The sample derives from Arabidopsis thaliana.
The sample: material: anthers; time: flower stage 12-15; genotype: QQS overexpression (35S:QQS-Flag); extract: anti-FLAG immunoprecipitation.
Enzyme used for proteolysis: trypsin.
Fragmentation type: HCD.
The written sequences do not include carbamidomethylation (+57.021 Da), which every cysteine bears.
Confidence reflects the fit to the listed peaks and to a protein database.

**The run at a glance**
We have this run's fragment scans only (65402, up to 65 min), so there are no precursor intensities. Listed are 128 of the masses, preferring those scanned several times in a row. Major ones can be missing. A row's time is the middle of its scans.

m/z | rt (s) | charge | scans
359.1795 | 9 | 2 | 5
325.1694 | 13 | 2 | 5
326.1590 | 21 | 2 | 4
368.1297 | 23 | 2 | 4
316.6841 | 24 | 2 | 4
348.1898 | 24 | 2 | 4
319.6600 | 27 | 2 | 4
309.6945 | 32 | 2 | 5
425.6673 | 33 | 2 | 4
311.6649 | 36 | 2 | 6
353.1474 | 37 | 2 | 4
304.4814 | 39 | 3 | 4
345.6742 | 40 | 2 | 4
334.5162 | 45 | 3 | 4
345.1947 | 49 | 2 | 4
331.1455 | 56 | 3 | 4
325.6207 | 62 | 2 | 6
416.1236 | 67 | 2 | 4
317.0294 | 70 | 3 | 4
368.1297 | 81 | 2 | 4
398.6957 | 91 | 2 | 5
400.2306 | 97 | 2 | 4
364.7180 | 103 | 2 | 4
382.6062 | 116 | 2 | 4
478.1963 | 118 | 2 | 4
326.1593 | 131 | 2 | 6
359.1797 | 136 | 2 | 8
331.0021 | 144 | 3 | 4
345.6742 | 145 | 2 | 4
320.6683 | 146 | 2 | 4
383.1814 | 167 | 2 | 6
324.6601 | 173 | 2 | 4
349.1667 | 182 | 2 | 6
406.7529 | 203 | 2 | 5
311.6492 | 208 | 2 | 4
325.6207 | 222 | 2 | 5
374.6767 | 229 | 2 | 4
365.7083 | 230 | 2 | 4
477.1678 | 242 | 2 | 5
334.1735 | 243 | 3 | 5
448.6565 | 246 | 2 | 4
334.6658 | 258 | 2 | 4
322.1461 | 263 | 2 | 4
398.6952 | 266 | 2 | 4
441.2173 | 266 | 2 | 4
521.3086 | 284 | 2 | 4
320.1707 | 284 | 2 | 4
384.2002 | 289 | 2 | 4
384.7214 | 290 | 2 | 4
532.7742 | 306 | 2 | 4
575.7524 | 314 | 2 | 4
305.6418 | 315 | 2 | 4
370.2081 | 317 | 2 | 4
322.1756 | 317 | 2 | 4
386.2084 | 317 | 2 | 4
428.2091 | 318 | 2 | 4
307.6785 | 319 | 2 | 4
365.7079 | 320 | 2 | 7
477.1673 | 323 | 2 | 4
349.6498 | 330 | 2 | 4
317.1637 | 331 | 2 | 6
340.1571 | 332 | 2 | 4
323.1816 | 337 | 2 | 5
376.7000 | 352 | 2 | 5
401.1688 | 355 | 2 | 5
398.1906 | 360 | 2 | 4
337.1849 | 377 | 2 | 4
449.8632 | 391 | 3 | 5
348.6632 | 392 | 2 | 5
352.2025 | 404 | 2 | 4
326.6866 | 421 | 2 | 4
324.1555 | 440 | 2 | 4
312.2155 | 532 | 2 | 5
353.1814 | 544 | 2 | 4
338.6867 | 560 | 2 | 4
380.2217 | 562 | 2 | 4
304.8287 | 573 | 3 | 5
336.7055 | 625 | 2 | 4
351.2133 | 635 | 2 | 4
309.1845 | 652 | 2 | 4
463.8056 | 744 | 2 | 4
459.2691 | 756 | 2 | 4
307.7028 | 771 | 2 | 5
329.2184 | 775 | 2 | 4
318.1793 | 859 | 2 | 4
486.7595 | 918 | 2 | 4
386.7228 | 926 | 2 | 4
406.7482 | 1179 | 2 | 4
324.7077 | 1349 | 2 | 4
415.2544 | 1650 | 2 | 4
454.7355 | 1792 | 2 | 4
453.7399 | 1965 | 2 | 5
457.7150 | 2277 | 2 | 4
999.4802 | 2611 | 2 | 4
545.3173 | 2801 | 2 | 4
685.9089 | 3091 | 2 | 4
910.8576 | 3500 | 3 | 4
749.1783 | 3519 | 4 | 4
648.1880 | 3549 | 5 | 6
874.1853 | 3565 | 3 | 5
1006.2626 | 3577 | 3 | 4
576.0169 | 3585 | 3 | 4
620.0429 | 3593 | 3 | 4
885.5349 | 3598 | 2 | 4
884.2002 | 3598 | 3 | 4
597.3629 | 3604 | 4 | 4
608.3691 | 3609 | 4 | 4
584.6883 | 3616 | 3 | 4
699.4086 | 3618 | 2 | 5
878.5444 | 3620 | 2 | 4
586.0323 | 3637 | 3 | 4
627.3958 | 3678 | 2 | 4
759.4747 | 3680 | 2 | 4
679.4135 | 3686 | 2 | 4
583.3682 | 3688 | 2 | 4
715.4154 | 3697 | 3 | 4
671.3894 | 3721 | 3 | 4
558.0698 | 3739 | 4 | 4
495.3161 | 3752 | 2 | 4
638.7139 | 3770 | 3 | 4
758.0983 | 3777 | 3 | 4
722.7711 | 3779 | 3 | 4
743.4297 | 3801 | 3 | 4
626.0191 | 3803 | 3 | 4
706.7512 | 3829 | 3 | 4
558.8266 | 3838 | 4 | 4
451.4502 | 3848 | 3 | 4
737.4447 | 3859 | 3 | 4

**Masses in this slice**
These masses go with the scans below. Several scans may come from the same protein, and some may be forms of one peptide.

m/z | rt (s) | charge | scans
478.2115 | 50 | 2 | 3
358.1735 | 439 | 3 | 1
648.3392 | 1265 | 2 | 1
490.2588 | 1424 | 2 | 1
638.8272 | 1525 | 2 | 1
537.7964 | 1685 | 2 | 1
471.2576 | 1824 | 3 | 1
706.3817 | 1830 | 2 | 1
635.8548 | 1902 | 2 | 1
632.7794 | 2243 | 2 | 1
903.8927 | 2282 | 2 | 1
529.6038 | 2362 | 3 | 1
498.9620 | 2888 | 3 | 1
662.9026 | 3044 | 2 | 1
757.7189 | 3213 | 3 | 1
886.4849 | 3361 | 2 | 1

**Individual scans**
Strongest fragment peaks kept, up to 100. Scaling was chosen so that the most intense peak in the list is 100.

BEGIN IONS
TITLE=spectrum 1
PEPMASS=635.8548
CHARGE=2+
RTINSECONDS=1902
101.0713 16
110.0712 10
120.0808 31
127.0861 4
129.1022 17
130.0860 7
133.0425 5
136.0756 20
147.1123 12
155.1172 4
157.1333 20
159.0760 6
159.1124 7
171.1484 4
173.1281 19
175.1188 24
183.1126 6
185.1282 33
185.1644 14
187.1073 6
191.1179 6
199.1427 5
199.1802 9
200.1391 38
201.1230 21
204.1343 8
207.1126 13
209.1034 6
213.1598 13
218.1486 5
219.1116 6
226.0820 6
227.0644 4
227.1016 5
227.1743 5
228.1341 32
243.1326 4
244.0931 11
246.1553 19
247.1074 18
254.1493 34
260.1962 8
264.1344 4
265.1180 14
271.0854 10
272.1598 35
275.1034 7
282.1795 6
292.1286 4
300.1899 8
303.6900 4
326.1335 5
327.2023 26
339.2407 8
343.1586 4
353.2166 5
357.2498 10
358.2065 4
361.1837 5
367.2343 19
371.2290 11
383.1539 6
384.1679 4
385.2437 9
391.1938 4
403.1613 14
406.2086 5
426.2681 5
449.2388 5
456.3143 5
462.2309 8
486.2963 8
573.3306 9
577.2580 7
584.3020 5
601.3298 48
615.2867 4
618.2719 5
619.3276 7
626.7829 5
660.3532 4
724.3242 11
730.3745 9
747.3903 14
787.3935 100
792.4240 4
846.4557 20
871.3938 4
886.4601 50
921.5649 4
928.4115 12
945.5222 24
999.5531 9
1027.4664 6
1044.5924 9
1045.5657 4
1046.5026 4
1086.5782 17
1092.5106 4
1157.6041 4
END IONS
Proposed sequence: LASLVGEPLSER
Certainty: 0.99
Interpreted peaks: a_2 = 157.1333, y_1 = 175.1188, b_2 = 185.1282, b_3-H2O = 254.1493, b_3 = 272.1598, int SLV-H2O = 282.1795, int SLV = 300.1899, a_4 = 357.2498, b_4-H2O = 367.2343, int ASLV = 371.2290, b_4 = 385.2437, y_3 = 391.1938, y_5-NH3 = 584.3020, y_5 = 601.3298, y_6 = 730.3745, y_7 = 787.3935, y_8 = 886.4601, y_9 = 999.5531, y_10 = 1086.5782, y_11 = 1157.6041
Probable co-eluting peptide: NLVVVSSPDLTK (2+), giving y_1 = 147.1123, b_2 = 228.1341, b_3 = 327.2023, b_4 = 426.2681, y_6 = 660.3532, y_7 = 747.3903, y_8 = 846.4557, y_9 = 945.5222, y_10 = 1044.5924

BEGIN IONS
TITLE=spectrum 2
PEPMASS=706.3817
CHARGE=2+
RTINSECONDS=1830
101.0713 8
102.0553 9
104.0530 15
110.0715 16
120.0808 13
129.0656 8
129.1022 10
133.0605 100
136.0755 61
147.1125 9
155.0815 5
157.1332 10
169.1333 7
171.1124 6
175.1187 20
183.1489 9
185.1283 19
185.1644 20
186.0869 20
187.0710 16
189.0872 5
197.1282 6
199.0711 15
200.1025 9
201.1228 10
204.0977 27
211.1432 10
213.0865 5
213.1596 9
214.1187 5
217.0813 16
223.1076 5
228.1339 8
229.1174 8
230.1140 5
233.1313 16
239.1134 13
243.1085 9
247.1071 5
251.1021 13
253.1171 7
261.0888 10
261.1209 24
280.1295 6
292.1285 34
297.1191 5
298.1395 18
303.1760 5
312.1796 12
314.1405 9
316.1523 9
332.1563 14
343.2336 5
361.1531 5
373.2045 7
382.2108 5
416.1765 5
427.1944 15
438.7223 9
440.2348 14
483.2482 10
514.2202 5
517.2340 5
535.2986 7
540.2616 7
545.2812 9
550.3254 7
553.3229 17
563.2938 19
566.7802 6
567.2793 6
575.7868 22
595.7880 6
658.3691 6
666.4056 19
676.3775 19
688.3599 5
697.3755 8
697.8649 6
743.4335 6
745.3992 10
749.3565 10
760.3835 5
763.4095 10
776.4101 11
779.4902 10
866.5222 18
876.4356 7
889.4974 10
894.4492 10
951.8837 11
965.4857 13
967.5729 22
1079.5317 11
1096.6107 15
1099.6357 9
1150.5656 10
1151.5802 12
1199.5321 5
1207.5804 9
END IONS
Proposed sequence: ESVETSLLLQHR
Certainty: 0.99
Interpreted peaks: Imm-Q = 101.0713, a_1 = 102.0553, Imm-H = 110.0715, y_1 = 175.1187, a_2 = 189.0872, b_2-H2O = 199.0711, b_2 = 217.0813, b_3-H2O = 298.1395, y_2 = 312.1796, b_3 = 316.1523, y_3 = 440.2348, y_4 = 553.3229, y_5 = 666.4056, parent-H2O++ = 697.3755, parent-NH3++ = 697.8649, y_6 = 779.4902, y_7 = 866.5222, y_8 = 967.5729, y_9 = 1096.6107

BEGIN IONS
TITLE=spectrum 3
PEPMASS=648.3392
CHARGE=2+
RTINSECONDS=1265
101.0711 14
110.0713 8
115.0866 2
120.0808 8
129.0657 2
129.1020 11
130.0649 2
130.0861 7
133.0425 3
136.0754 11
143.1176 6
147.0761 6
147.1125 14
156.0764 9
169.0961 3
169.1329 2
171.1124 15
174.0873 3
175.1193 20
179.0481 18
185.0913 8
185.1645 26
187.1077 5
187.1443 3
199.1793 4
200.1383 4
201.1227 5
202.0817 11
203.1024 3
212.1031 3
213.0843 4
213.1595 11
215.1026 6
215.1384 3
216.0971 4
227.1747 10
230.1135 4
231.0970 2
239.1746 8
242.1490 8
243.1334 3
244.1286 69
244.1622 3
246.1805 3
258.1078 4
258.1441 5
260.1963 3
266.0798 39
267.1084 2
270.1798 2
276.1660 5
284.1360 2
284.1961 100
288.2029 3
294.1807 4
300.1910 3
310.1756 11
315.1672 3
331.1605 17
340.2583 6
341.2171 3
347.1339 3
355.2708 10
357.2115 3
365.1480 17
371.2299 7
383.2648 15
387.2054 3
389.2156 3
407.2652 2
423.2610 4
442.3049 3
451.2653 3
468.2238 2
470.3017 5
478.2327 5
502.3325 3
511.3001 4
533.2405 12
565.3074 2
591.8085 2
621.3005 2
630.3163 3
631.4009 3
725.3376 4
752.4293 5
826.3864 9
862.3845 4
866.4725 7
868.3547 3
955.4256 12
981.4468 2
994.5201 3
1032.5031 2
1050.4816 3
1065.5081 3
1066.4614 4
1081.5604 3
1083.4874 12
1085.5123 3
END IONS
Proposed sequence: VDSQNSYLITR
Certainty: 0.90
Interpreted peaks: Imm-Q = 101.0711, Imm-Y = 136.0754, y_1 = 175.1193, a_2 = 187.1077, b_2 = 215.1026, y_2 = 276.1660, y_4 = 502.3325, y_6 = 752.4293, y_7 = 866.4725, y_8 = 994.5201, y_9 = 1081.5604

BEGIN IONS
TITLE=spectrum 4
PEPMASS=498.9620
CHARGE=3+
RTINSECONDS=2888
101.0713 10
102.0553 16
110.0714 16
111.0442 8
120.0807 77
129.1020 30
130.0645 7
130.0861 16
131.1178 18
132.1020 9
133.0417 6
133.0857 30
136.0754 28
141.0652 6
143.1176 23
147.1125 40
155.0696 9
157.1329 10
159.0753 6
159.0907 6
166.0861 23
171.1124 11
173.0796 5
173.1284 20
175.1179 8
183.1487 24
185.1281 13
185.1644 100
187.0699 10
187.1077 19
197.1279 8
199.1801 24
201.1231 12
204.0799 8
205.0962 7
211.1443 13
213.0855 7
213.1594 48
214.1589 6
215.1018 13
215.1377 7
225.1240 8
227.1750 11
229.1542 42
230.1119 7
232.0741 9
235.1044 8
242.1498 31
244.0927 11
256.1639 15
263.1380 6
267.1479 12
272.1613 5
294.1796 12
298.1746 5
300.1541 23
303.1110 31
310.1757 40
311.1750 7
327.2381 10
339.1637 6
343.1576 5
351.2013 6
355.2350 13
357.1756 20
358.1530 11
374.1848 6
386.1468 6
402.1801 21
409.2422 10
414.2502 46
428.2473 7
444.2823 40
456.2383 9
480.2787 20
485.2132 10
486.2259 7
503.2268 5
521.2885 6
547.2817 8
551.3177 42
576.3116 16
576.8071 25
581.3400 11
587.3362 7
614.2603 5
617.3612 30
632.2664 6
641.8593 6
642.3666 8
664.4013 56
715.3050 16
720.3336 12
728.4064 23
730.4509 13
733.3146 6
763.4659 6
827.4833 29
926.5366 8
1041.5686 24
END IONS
Proposed sequence: VLLQDVVFHPSLK
Certainty: 0.99
Interpreted peaks: Imm-Q = 101.0713, Imm-H = 110.0714, Imm-F = 120.0807, y_1-H2O = 129.1020, y_1-NH3 = 130.0861, y_1 = 147.1125, a_2 = 185.1644, b_2 = 213.1594, int PSL = 298.1746, int QDV = 343.1576, int LLQ = 355.2350, int LQD = 357.1756, y_4 = 444.2823, y_9++ = 521.2885, b_5-H2O = 551.3177, y_10-H2O++ = 576.3116, y_10-NH3++ = 576.8071, y_5 = 581.3400, y_11++ = 641.8593, y_11++ iso1 = 642.3666, y_6 = 728.4064, y_7 = 827.4833, y_8 = 926.5366, y_9 = 1041.5686
Probable co-eluting peptide: CAAVTETVLAAVYK (3+), giving b_2 = 232.0741, b_3 = 303.1110, y_2 = 310.1757, b_4 = 402.1801, y_3 = 409.2422, y_4 = 480.2787, b_5 = 503.2268, b_6 = 632.2664, y_6 = 664.4013, b_7 = 733.3146, y_7 = 763.4659

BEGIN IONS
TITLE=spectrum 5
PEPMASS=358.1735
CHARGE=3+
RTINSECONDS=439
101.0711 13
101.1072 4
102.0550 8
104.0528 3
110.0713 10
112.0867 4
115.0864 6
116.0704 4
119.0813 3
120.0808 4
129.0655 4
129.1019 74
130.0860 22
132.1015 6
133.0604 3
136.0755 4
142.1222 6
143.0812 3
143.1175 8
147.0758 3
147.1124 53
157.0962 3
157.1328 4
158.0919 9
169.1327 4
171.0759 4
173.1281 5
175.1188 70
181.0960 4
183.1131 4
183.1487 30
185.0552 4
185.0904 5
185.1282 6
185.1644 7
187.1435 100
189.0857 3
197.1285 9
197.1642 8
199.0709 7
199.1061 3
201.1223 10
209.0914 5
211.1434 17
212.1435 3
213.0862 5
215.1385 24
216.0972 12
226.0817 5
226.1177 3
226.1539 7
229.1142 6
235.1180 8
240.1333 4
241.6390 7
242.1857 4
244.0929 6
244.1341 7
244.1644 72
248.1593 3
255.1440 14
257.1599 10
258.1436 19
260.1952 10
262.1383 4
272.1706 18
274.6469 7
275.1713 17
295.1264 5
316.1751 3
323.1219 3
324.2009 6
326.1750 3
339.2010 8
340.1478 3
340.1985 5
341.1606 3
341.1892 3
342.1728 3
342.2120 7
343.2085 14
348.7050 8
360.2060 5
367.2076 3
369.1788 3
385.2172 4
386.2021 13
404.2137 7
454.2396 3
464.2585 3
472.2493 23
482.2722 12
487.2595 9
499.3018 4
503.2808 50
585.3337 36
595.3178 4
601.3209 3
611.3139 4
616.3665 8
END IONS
Proposed sequence: LTTCDPHTK
Certainty: 0.90
Interpreted peaks: Imm-K = 101.1072, Imm-H = 110.0713, y_2-NH3++ = 116.0704, y_1-H2O = 129.1019, y_1-NH3 = 130.0860, y_1 = 147.1124, a_2 = 187.1435, b_2-H2O = 197.1285, b_2 = 215.1385, y_4++ = 241.6390, y_2 = 248.1593, y_3-H2O = 367.2076, y_3 = 385.2172, y_4-H2O = 464.2585, y_4 = 482.2722

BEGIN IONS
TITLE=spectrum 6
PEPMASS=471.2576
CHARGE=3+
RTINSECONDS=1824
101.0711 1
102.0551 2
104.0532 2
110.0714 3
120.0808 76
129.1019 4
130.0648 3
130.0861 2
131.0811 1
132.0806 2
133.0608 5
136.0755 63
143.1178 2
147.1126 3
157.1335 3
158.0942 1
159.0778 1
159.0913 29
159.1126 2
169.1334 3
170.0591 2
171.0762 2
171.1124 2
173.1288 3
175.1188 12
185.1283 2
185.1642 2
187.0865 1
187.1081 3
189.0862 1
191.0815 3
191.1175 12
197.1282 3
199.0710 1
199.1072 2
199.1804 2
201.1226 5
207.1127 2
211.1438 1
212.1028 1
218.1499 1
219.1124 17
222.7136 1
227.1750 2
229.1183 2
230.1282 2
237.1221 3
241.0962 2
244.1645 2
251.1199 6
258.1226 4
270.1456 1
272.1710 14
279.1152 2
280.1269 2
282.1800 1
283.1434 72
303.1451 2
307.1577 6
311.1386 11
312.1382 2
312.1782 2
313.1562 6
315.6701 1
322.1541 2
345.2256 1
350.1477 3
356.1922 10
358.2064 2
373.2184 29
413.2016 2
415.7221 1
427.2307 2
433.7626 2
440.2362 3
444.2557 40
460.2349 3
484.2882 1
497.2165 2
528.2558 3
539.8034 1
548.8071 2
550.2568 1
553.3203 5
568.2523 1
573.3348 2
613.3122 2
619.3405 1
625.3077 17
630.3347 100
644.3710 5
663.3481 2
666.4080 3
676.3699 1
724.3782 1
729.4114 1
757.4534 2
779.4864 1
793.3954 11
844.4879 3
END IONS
Same neutral mass as scan 2, in a different charge state and at about the same time. Shared peaks include scan 2's y_1, y_2, y_3, y_4, y_5 and y_6.
Proposed sequence: ESVETSLLLQHR
Certainty: 0.90
Interpreted peaks: Imm-Q = 101.0711, a_1 = 102.0551, Imm-H = 110.0714, y_1-NH3 = 158.0942, y_1 = 175.1188, a_2 = 189.0862, b_2-H2O = 199.0710, y_2 = 312.1782, y_7++ = 433.7626, y_3 = 440.2362, y_8++ = 484.2882, y_9-H2O++ = 539.8034, y_9++ = 548.8071, y_4 = 553.3203, y_5 = 666.4080, y_6 = 779.4864

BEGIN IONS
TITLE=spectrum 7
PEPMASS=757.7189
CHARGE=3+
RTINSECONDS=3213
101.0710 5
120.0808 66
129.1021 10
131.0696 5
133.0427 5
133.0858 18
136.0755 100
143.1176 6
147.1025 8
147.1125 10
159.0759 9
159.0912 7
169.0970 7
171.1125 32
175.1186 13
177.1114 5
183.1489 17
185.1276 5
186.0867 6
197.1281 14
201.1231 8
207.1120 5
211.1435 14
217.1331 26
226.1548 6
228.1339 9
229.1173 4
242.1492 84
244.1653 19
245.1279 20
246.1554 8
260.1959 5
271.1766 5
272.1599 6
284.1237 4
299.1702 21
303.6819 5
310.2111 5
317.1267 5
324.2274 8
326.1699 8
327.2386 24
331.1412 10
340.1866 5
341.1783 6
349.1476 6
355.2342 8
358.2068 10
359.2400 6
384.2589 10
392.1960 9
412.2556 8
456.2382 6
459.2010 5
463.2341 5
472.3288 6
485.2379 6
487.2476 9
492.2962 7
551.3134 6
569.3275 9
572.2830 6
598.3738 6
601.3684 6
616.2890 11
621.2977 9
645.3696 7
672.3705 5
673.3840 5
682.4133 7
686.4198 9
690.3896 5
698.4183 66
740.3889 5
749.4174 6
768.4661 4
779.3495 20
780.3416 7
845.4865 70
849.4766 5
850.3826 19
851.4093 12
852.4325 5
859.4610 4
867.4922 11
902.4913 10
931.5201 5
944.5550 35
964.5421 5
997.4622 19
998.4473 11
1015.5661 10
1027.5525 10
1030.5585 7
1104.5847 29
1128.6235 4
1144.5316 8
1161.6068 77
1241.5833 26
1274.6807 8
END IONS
Proposed sequence: TGSPILINAYPFFAYEENPK
Certainty: 0.99
Interpreted peaks: Imm-F = 120.0808, y_1-H2O = 129.1021, Imm-Y = 136.0755, y_1 = 147.1125, b_2 = 159.0759, y_2-H2O = 226.1548, y_2 = 244.1653, int INA = 299.1702, int PIL = 324.2274, y_3-NH3 = 341.1783, int NAY = 349.1476, y_3 = 358.2068, int PFF = 392.1960, int LINA = 412.2556, b_5 = 456.2382, int PFFA = 463.2341, y_4 = 487.2476, b_6-H2O = 551.3134, b_6 = 569.3275, y_5 = 616.2890, y_10++ = 621.2977, b_7 = 682.4133, y_6 = 779.3495, b_9-H2O = 849.4766, y_7 = 850.3826, b_9 = 867.4922, y_8 = 997.4622, b_10 = 1030.5585, y_9 = 1144.5316, y_10 = 1241.5833, b_12 = 1274.6807

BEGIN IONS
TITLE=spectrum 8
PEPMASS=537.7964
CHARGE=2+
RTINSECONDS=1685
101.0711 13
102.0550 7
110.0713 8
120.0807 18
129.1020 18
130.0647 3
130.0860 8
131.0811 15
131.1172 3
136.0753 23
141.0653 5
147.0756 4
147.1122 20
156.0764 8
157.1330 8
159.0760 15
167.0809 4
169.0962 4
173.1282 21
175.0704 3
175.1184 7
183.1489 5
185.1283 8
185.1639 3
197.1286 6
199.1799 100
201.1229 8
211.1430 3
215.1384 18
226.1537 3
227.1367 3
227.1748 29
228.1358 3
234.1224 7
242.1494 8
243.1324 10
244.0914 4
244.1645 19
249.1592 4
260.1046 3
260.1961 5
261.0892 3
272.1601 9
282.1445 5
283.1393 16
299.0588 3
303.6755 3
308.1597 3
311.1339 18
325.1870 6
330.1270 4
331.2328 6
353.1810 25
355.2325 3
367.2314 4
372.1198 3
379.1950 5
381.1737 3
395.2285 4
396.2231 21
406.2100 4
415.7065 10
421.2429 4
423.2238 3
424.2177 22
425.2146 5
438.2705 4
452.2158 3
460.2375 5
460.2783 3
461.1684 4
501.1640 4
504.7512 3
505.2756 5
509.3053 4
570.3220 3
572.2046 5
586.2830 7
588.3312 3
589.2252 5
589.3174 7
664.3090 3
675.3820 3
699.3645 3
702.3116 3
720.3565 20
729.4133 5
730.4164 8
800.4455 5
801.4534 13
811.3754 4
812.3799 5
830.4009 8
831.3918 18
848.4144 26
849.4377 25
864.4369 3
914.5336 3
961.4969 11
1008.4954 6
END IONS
Proposed sequence: ILQMEEAIK
Certainty: 0.99
Interpreted peaks: Imm-Q = 101.0711, Imm-E = 102.0550, y_1-H2O = 129.1020, y_1-NH3 = 130.0860, y_1 = 147.1122, a_2 = 199.1799, b_2 = 227.1748, y_2 = 260.1961, int EEA = 330.1270, y_3 = 331.2328, b_3 = 355.2325, y_7-H2O++ = 415.7065, y_4 = 460.2783, int MEEA = 461.1684, y_5 = 589.3174, y_6 = 720.3565, y_7-H2O = 830.4009, y_7-NH3 = 831.3918, y_7 = 848.4144, y_8 = 961.4969
Probable co-eluting peptide: LESIYGSFEKPSEK (3+), giving b_2 = 243.1324, y_4 = 460.2375, y_5 = 588.3312, y_7 = 864.4369, y_9 = 1008.4954

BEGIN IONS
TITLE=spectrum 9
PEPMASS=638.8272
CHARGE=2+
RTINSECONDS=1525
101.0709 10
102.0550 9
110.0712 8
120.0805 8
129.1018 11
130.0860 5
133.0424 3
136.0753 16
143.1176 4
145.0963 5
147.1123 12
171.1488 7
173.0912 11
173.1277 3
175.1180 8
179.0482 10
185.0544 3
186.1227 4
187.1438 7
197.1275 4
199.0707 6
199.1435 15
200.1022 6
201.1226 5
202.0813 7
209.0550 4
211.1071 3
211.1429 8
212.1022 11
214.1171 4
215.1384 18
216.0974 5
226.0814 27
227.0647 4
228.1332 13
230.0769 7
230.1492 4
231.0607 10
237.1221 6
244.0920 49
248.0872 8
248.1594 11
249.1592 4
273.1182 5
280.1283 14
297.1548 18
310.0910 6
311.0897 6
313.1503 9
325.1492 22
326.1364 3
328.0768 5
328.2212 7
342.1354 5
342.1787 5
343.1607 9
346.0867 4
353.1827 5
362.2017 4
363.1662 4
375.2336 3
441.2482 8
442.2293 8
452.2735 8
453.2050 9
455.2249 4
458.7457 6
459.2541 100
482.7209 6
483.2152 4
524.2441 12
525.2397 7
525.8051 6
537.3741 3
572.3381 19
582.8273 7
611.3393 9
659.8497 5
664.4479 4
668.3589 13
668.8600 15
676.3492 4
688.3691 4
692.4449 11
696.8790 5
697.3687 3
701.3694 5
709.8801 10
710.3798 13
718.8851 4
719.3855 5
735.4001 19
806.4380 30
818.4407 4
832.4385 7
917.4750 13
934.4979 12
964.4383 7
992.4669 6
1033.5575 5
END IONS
Proposed sequence: ENVQAYLPNTK
Certainty: 0.99
Interpreted peaks: Imm-Q = 101.0709, a_1 = 102.0550, y_1-H2O = 129.1018, y_1-NH3 = 130.0860, Imm-Y = 136.0753, y_1 = 147.1123, int NV-CO = 186.1227, int QA = 200.1022, int LP = 211.1429, int PN = 212.1022, int NV = 214.1171, a_2 = 216.0974, b_2-H2O = 226.0814, b_2-NH3 = 227.0647, int VQ = 228.1332, y_2-H2O = 230.1492, b_2 = 244.0920, y_2 = 248.1594, int PNT = 313.1503, b_3-H2O = 325.1492, b_3-NH3 = 326.1364, int NVQ = 342.1787, b_3 = 343.1607, y_3 = 362.2017, int QAY = 363.1662, y_4-H2O = 441.2482, y_4-NH3 = 442.2293, b_4-H2O = 453.2050, y_8-H2O++ = 458.7457, y_4 = 459.2541, b_5-H2O = 524.2441, y_5 = 572.3381, y_6 = 735.4001, y_7 = 806.4380, y_8-NH3 = 917.4750, y_8 = 934.4979, y_9 = 1033.5575

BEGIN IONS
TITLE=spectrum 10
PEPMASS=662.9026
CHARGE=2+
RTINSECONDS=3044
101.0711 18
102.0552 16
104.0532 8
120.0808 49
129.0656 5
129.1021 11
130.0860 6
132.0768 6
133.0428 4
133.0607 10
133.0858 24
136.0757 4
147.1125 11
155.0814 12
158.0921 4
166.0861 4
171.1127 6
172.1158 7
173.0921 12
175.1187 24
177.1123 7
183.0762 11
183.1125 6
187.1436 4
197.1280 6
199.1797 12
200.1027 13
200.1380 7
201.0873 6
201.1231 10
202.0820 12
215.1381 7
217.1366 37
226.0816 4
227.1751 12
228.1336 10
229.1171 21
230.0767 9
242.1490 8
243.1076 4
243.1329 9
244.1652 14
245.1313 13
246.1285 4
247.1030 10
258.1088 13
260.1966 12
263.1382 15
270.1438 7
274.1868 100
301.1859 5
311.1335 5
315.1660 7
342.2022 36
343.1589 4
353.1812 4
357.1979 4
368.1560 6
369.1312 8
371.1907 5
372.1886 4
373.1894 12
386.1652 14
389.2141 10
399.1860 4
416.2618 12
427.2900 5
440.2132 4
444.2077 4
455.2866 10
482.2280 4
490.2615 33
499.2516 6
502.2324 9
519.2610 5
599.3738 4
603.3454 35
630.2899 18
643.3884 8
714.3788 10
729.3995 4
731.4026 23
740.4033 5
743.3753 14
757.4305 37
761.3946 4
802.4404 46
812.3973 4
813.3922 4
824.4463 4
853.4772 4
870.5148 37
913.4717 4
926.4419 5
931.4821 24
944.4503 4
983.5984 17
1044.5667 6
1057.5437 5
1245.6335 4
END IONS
Proposed sequence: LDILINNLGAIR
Certainty: 0.99
Interpreted peaks: y_1-NH3 = 158.0921, y_1 = 175.1187, a_2 = 201.1231, b_2 = 229.1171, b_3 = 342.2022, y_4 = 416.2618, a_4 = 427.2900, b_4 = 455.2866, y_6 = 643.3884, y_7-NH3 = 740.4033, y_7 = 757.4305, y_8 = 870.5148, y_9 = 983.5984

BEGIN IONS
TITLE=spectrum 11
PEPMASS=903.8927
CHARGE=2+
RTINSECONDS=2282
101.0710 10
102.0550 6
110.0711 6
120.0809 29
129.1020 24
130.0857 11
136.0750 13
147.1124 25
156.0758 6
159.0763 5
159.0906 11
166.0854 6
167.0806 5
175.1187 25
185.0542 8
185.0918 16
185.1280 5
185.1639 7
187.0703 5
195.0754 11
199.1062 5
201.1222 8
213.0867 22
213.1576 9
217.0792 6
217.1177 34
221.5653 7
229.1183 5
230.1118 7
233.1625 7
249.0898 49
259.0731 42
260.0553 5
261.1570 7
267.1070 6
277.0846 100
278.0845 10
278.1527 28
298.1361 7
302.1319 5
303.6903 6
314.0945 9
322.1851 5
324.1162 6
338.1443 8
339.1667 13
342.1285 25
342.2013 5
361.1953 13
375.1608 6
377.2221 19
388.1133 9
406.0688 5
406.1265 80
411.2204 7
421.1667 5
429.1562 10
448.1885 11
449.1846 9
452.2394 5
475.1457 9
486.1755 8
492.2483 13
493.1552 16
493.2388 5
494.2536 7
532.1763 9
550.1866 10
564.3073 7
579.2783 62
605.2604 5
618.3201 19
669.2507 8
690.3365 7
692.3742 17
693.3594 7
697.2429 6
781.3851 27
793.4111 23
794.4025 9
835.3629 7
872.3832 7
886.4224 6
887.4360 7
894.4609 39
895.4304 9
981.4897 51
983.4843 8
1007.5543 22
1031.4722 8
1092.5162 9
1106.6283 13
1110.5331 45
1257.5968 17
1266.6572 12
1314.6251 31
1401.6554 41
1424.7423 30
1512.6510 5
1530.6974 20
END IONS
Proposed sequence: M(+15.99)EESGFESTTISDVMK
Certainty: 0.99
Interpreted peaks: Imm-E = 102.0550, Imm-F = 120.0809, y_1-H2O = 129.1020, y_1-NH3 = 130.0857, y_1 = 147.1124, int IS = 201.1222, b_2-CH4SO = 213.0867, a_2 = 249.0898, b_2-H2O = 259.0731, b_2 = 277.0846, y_2 = 278.1527, int SDV = 302.1319, b_3-CH4SO = 342.1285, y_3 = 377.2221, b_3-H2O = 388.1133, b_3 = 406.1265, b_4-H2O = 475.1457, y_4 = 492.2483, b_4 = 493.1552, b_5-H2O = 532.1763, b_5 = 550.1866, y_5 = 579.2783, a_6 = 669.2507, b_6 = 697.2429, y_7 = 793.4111, y_8 = 894.4609, y_9 = 981.4897, y_10-H2O = 1092.5162, y_10 = 1110.5331, y_11 = 1257.5968, y_12 = 1314.6251, y_13 = 1401.6554, y_14 = 1530.6974

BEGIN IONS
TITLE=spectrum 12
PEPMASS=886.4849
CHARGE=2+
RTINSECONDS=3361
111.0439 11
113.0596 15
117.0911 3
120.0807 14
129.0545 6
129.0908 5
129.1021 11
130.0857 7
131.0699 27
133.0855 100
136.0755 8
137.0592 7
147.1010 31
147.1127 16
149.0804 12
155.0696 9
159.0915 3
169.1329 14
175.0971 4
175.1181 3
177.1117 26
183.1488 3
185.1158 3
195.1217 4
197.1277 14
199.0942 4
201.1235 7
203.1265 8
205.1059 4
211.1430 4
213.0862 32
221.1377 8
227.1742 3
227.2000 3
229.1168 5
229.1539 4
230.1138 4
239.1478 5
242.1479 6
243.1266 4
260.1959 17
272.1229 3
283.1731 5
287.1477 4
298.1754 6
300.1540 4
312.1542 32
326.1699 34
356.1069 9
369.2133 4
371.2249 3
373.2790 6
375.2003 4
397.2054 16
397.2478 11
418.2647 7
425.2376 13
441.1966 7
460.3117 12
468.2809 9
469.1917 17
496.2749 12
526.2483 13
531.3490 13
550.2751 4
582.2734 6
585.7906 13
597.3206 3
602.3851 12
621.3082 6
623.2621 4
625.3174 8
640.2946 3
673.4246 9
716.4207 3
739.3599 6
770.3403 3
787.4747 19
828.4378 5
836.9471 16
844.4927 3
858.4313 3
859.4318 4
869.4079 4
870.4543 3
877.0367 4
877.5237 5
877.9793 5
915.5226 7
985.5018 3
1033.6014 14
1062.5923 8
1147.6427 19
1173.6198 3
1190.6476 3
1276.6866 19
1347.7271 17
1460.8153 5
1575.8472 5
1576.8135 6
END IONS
Proposed sequence: VPDLAENFVNAAASLLK
Certainty: 0.99
Interpreted peaks: Imm-F = 120.0807, y_1-H2O = 129.1021, y_1-NH3 = 130.0857, y_1 = 147.1127, a_2 = 169.1329, b_2 = 197.1277, int AAS = 230.1138, y_2 = 260.1959, int DLA = 300.1540, b_3 = 312.1542, int PDL = 326.1699, y_3 = 373.2790, int PDLA = 397.2054, b_4 = 425.2376, y_4 = 460.3117, a_5 = 468.2809, b_5 = 496.2749, int PDLAE = 526.2483, y_5 = 531.3490, a_6 = 597.3206, y_6 = 602.3851, b_6 = 625.3174, int PDLAEN = 640.2946, y_7 = 673.4246, b_7 = 739.3599, y_16-NH3++ = 828.4378, y_16++ = 836.9471, b_8-NH3 = 869.4079, b_9 = 985.5018, y_10 = 1033.6014, y_11 = 1147.6427, y_12 = 1276.6866, y_13 = 1347.7271, y_14 = 1460.8153, y_15 = 1575.8472

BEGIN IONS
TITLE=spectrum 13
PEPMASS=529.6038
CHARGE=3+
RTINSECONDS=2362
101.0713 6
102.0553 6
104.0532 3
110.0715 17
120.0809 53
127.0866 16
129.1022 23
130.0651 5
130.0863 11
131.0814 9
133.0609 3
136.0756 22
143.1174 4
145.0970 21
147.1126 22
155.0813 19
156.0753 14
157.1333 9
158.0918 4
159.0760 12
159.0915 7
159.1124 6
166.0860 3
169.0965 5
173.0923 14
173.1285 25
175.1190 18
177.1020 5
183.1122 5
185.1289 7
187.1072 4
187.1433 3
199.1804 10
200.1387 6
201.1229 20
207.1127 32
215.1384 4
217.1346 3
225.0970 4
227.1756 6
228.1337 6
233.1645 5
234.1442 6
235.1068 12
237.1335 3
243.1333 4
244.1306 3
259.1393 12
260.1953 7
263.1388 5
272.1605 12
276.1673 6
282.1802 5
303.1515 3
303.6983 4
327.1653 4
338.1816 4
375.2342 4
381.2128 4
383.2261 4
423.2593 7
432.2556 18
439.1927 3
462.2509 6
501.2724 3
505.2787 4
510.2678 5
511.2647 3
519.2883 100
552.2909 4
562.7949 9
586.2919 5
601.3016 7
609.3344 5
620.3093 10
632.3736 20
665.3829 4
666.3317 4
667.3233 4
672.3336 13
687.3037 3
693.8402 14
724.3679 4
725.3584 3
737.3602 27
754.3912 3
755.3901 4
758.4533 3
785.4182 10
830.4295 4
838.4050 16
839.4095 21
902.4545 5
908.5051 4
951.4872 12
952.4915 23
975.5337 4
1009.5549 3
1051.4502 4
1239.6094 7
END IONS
Proposed sequence: ISFDDTDKLEYLK
Certainty: 0.99
Interpreted peaks: Imm-E = 102.0553, Imm-F = 120.0809, y_1-H2O = 129.1022, y_1-NH3 = 130.0863, Imm-Y = 136.0756, y_1 = 147.1126, a_2 = 173.1285, b_2-H2O = 183.1122, b_2 = 201.1229, y_2 = 260.1953, y_3 = 423.2593, y_8++ = 505.2787, y_9++ = 562.7949, y_10++ = 620.3093, y_5 = 665.3829, y_11++ = 693.8402, y_12++ = 737.3602, y_7 = 908.5051, y_8 = 1009.5549, y_10 = 1239.6094
Probable co-eluting peptide: TALSHVDNLISGVTR (3+), giving b_2 = 173.0923, y_1 = 175.1190, y_2 = 276.1673, y_3 = 375.2342, y_4 = 432.2556, b_5 = 510.2678, y_5 = 519.2883, b_6 = 609.3344, y_6 = 632.3736, b_8 = 838.4050, b_9 = 951.4872

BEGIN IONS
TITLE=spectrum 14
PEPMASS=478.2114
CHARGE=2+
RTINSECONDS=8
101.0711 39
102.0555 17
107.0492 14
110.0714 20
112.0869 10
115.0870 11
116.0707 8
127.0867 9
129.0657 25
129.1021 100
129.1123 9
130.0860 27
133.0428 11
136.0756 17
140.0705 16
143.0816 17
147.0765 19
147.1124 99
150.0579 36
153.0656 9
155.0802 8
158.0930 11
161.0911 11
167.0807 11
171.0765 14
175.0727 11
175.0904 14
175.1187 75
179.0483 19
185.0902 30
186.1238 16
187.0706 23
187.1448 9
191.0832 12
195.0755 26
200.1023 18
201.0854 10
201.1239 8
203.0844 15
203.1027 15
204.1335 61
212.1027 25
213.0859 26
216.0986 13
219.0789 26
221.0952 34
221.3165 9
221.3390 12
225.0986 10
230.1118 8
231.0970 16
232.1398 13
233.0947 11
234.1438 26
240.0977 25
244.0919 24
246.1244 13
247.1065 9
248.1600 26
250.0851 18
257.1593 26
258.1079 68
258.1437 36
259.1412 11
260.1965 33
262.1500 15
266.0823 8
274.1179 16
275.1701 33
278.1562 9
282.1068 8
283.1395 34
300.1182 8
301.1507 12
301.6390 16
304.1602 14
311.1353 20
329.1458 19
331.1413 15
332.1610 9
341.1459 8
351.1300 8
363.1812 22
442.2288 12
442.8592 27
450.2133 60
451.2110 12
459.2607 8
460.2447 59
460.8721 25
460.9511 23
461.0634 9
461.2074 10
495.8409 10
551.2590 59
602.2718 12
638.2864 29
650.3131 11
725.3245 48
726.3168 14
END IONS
Proposed sequence: ETSSTSGMR
Certainty: 0.99
Interpreted peaks: a_1 = 102.0555, Imm-R-NH3 = 112.0869, Imm-R = 129.1123, y_1-NH3 = 158.0930, y_1 = 175.1187, a_2 = 203.1027, b_2-H2O = 213.0859, b_2 = 231.0970, b_3-H2O = 300.1182, y_6-NH3++ = 311.1353, y_3 = 363.1812, y_4 = 450.2133, y_5 = 551.2590, y_6 = 638.2864, y_7 = 725.3245

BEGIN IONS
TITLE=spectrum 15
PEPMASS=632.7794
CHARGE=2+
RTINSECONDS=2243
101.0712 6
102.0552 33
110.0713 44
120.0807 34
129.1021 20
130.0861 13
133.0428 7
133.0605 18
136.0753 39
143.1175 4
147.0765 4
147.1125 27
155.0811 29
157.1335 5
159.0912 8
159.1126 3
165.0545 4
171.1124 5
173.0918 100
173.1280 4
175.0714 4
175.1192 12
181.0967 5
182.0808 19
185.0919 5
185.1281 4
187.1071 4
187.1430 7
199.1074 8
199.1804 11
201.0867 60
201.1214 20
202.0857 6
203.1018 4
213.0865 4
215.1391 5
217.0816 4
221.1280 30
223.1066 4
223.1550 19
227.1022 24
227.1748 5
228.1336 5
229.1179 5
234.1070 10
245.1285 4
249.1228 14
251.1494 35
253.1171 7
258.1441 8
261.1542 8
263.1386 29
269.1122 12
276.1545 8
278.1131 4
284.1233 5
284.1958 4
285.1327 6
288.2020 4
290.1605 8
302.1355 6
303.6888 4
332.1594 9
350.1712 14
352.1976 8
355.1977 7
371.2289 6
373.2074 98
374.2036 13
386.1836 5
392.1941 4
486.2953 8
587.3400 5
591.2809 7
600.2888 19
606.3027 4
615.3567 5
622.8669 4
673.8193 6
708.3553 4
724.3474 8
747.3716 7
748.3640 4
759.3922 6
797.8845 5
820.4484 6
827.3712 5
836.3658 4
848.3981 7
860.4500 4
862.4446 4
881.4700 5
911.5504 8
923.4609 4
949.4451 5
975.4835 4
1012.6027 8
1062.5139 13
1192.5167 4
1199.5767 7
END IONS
Proposed sequence: unidentified

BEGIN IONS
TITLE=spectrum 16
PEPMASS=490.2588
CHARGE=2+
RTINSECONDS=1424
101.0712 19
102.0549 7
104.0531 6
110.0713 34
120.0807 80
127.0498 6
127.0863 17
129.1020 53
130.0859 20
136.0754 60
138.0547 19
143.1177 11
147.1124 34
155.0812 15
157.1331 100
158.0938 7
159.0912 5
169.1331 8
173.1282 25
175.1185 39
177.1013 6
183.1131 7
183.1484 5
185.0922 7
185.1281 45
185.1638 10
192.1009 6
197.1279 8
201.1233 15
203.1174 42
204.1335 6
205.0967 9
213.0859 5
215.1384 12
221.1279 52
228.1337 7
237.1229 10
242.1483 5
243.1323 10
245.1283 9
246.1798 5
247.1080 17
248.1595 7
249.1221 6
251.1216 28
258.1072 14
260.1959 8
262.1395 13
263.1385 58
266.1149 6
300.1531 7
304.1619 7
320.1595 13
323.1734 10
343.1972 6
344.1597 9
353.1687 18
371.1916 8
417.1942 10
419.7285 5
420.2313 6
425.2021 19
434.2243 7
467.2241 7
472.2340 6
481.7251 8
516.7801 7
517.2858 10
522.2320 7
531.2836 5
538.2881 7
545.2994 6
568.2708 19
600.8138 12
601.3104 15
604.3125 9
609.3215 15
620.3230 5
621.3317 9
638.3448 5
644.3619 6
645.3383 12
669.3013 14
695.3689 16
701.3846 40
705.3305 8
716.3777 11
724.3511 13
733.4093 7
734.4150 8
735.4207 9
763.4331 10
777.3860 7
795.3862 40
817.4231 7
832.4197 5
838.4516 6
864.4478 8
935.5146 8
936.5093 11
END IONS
Proposed sequence: ALADALYDK
Certainty: 0.99
Interpreted peaks: y_1-H2O = 129.1020, y_1-NH3 = 130.0859, Imm-Y = 136.0754, y_1 = 147.1124, a_2 = 157.1331, b_2 = 185.1281, int ADA = 258.1072, y_2 = 262.1395, int LAD = 300.1531, a_4 = 343.1972, b_4 = 371.1916, y_3 = 425.2021, y_4 = 538.2881, y_5 = 609.3215, y_6 = 724.3511, y_7 = 795.3862

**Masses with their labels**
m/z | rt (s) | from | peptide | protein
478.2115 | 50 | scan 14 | ETSSTSGMR | MVD1 (or a close relative)
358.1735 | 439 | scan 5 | LTTCDPHTK | chorismate mutase (A0A7G2FDR8) (or a close relative)
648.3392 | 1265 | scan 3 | VDSQNSYLITR | Uncharacterized protein (Q9FMY0)
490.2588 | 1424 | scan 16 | ALADALYDK | MGD1
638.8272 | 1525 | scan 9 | ENVQAYLPNTK | At5g42100
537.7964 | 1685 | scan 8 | ILQMEEAIK | MVD1 (or a close relative)
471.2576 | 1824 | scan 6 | ESVETSLLLQHR | MVD1 (or a close relative)
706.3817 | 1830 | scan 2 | ESVETSLLLQHR | MVD1 (or a close relative)
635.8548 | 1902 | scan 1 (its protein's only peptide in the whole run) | LASLVGEPLSER | MOCS3 (rests on one peptide)
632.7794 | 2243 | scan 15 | unknown | -
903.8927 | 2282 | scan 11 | M(+15.99)EESGFESTTISDVMK | chorismate mutase (A0A7G2FDR8)
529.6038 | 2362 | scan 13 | ISFDDTDKLEYLK | CYP71B26 (or a close relative)
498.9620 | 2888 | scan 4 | VLLQDVVFHPSLK | MUD21.12
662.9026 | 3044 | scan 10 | LDILINNLGAIR | At1g07440
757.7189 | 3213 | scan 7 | TGSPILINAYPFFAYEENPK | At5g42100
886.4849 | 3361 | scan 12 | VPDLAENFVNAAASLLK | GAMMA-ADR

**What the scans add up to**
- Scans 2, 6, 8 and 14: 3 peptides of Diphosphomevalonate decarboxylase MVD1, peroxisomal (MVD1, O23722). These scans cover residues 213-233 and 242-250 of its 412 residues. Each could also come from a close relative.
- Scans 5 and 11: 2 peptides of chorismate mutase (AT9943_LOCUS18837, A0A7G2FDR8). These scans cover residues 327-342 and 713-721 of its 1133 residues. 1 of the peptides could also come from a close relative.
- Scans 7 and 9: 2 peptides of Glucan endo-1,3-beta-glucosidase 10 (At5g42100, Q9FHX5). These scans cover residues 100-110 and 192-211 of its 425 residues.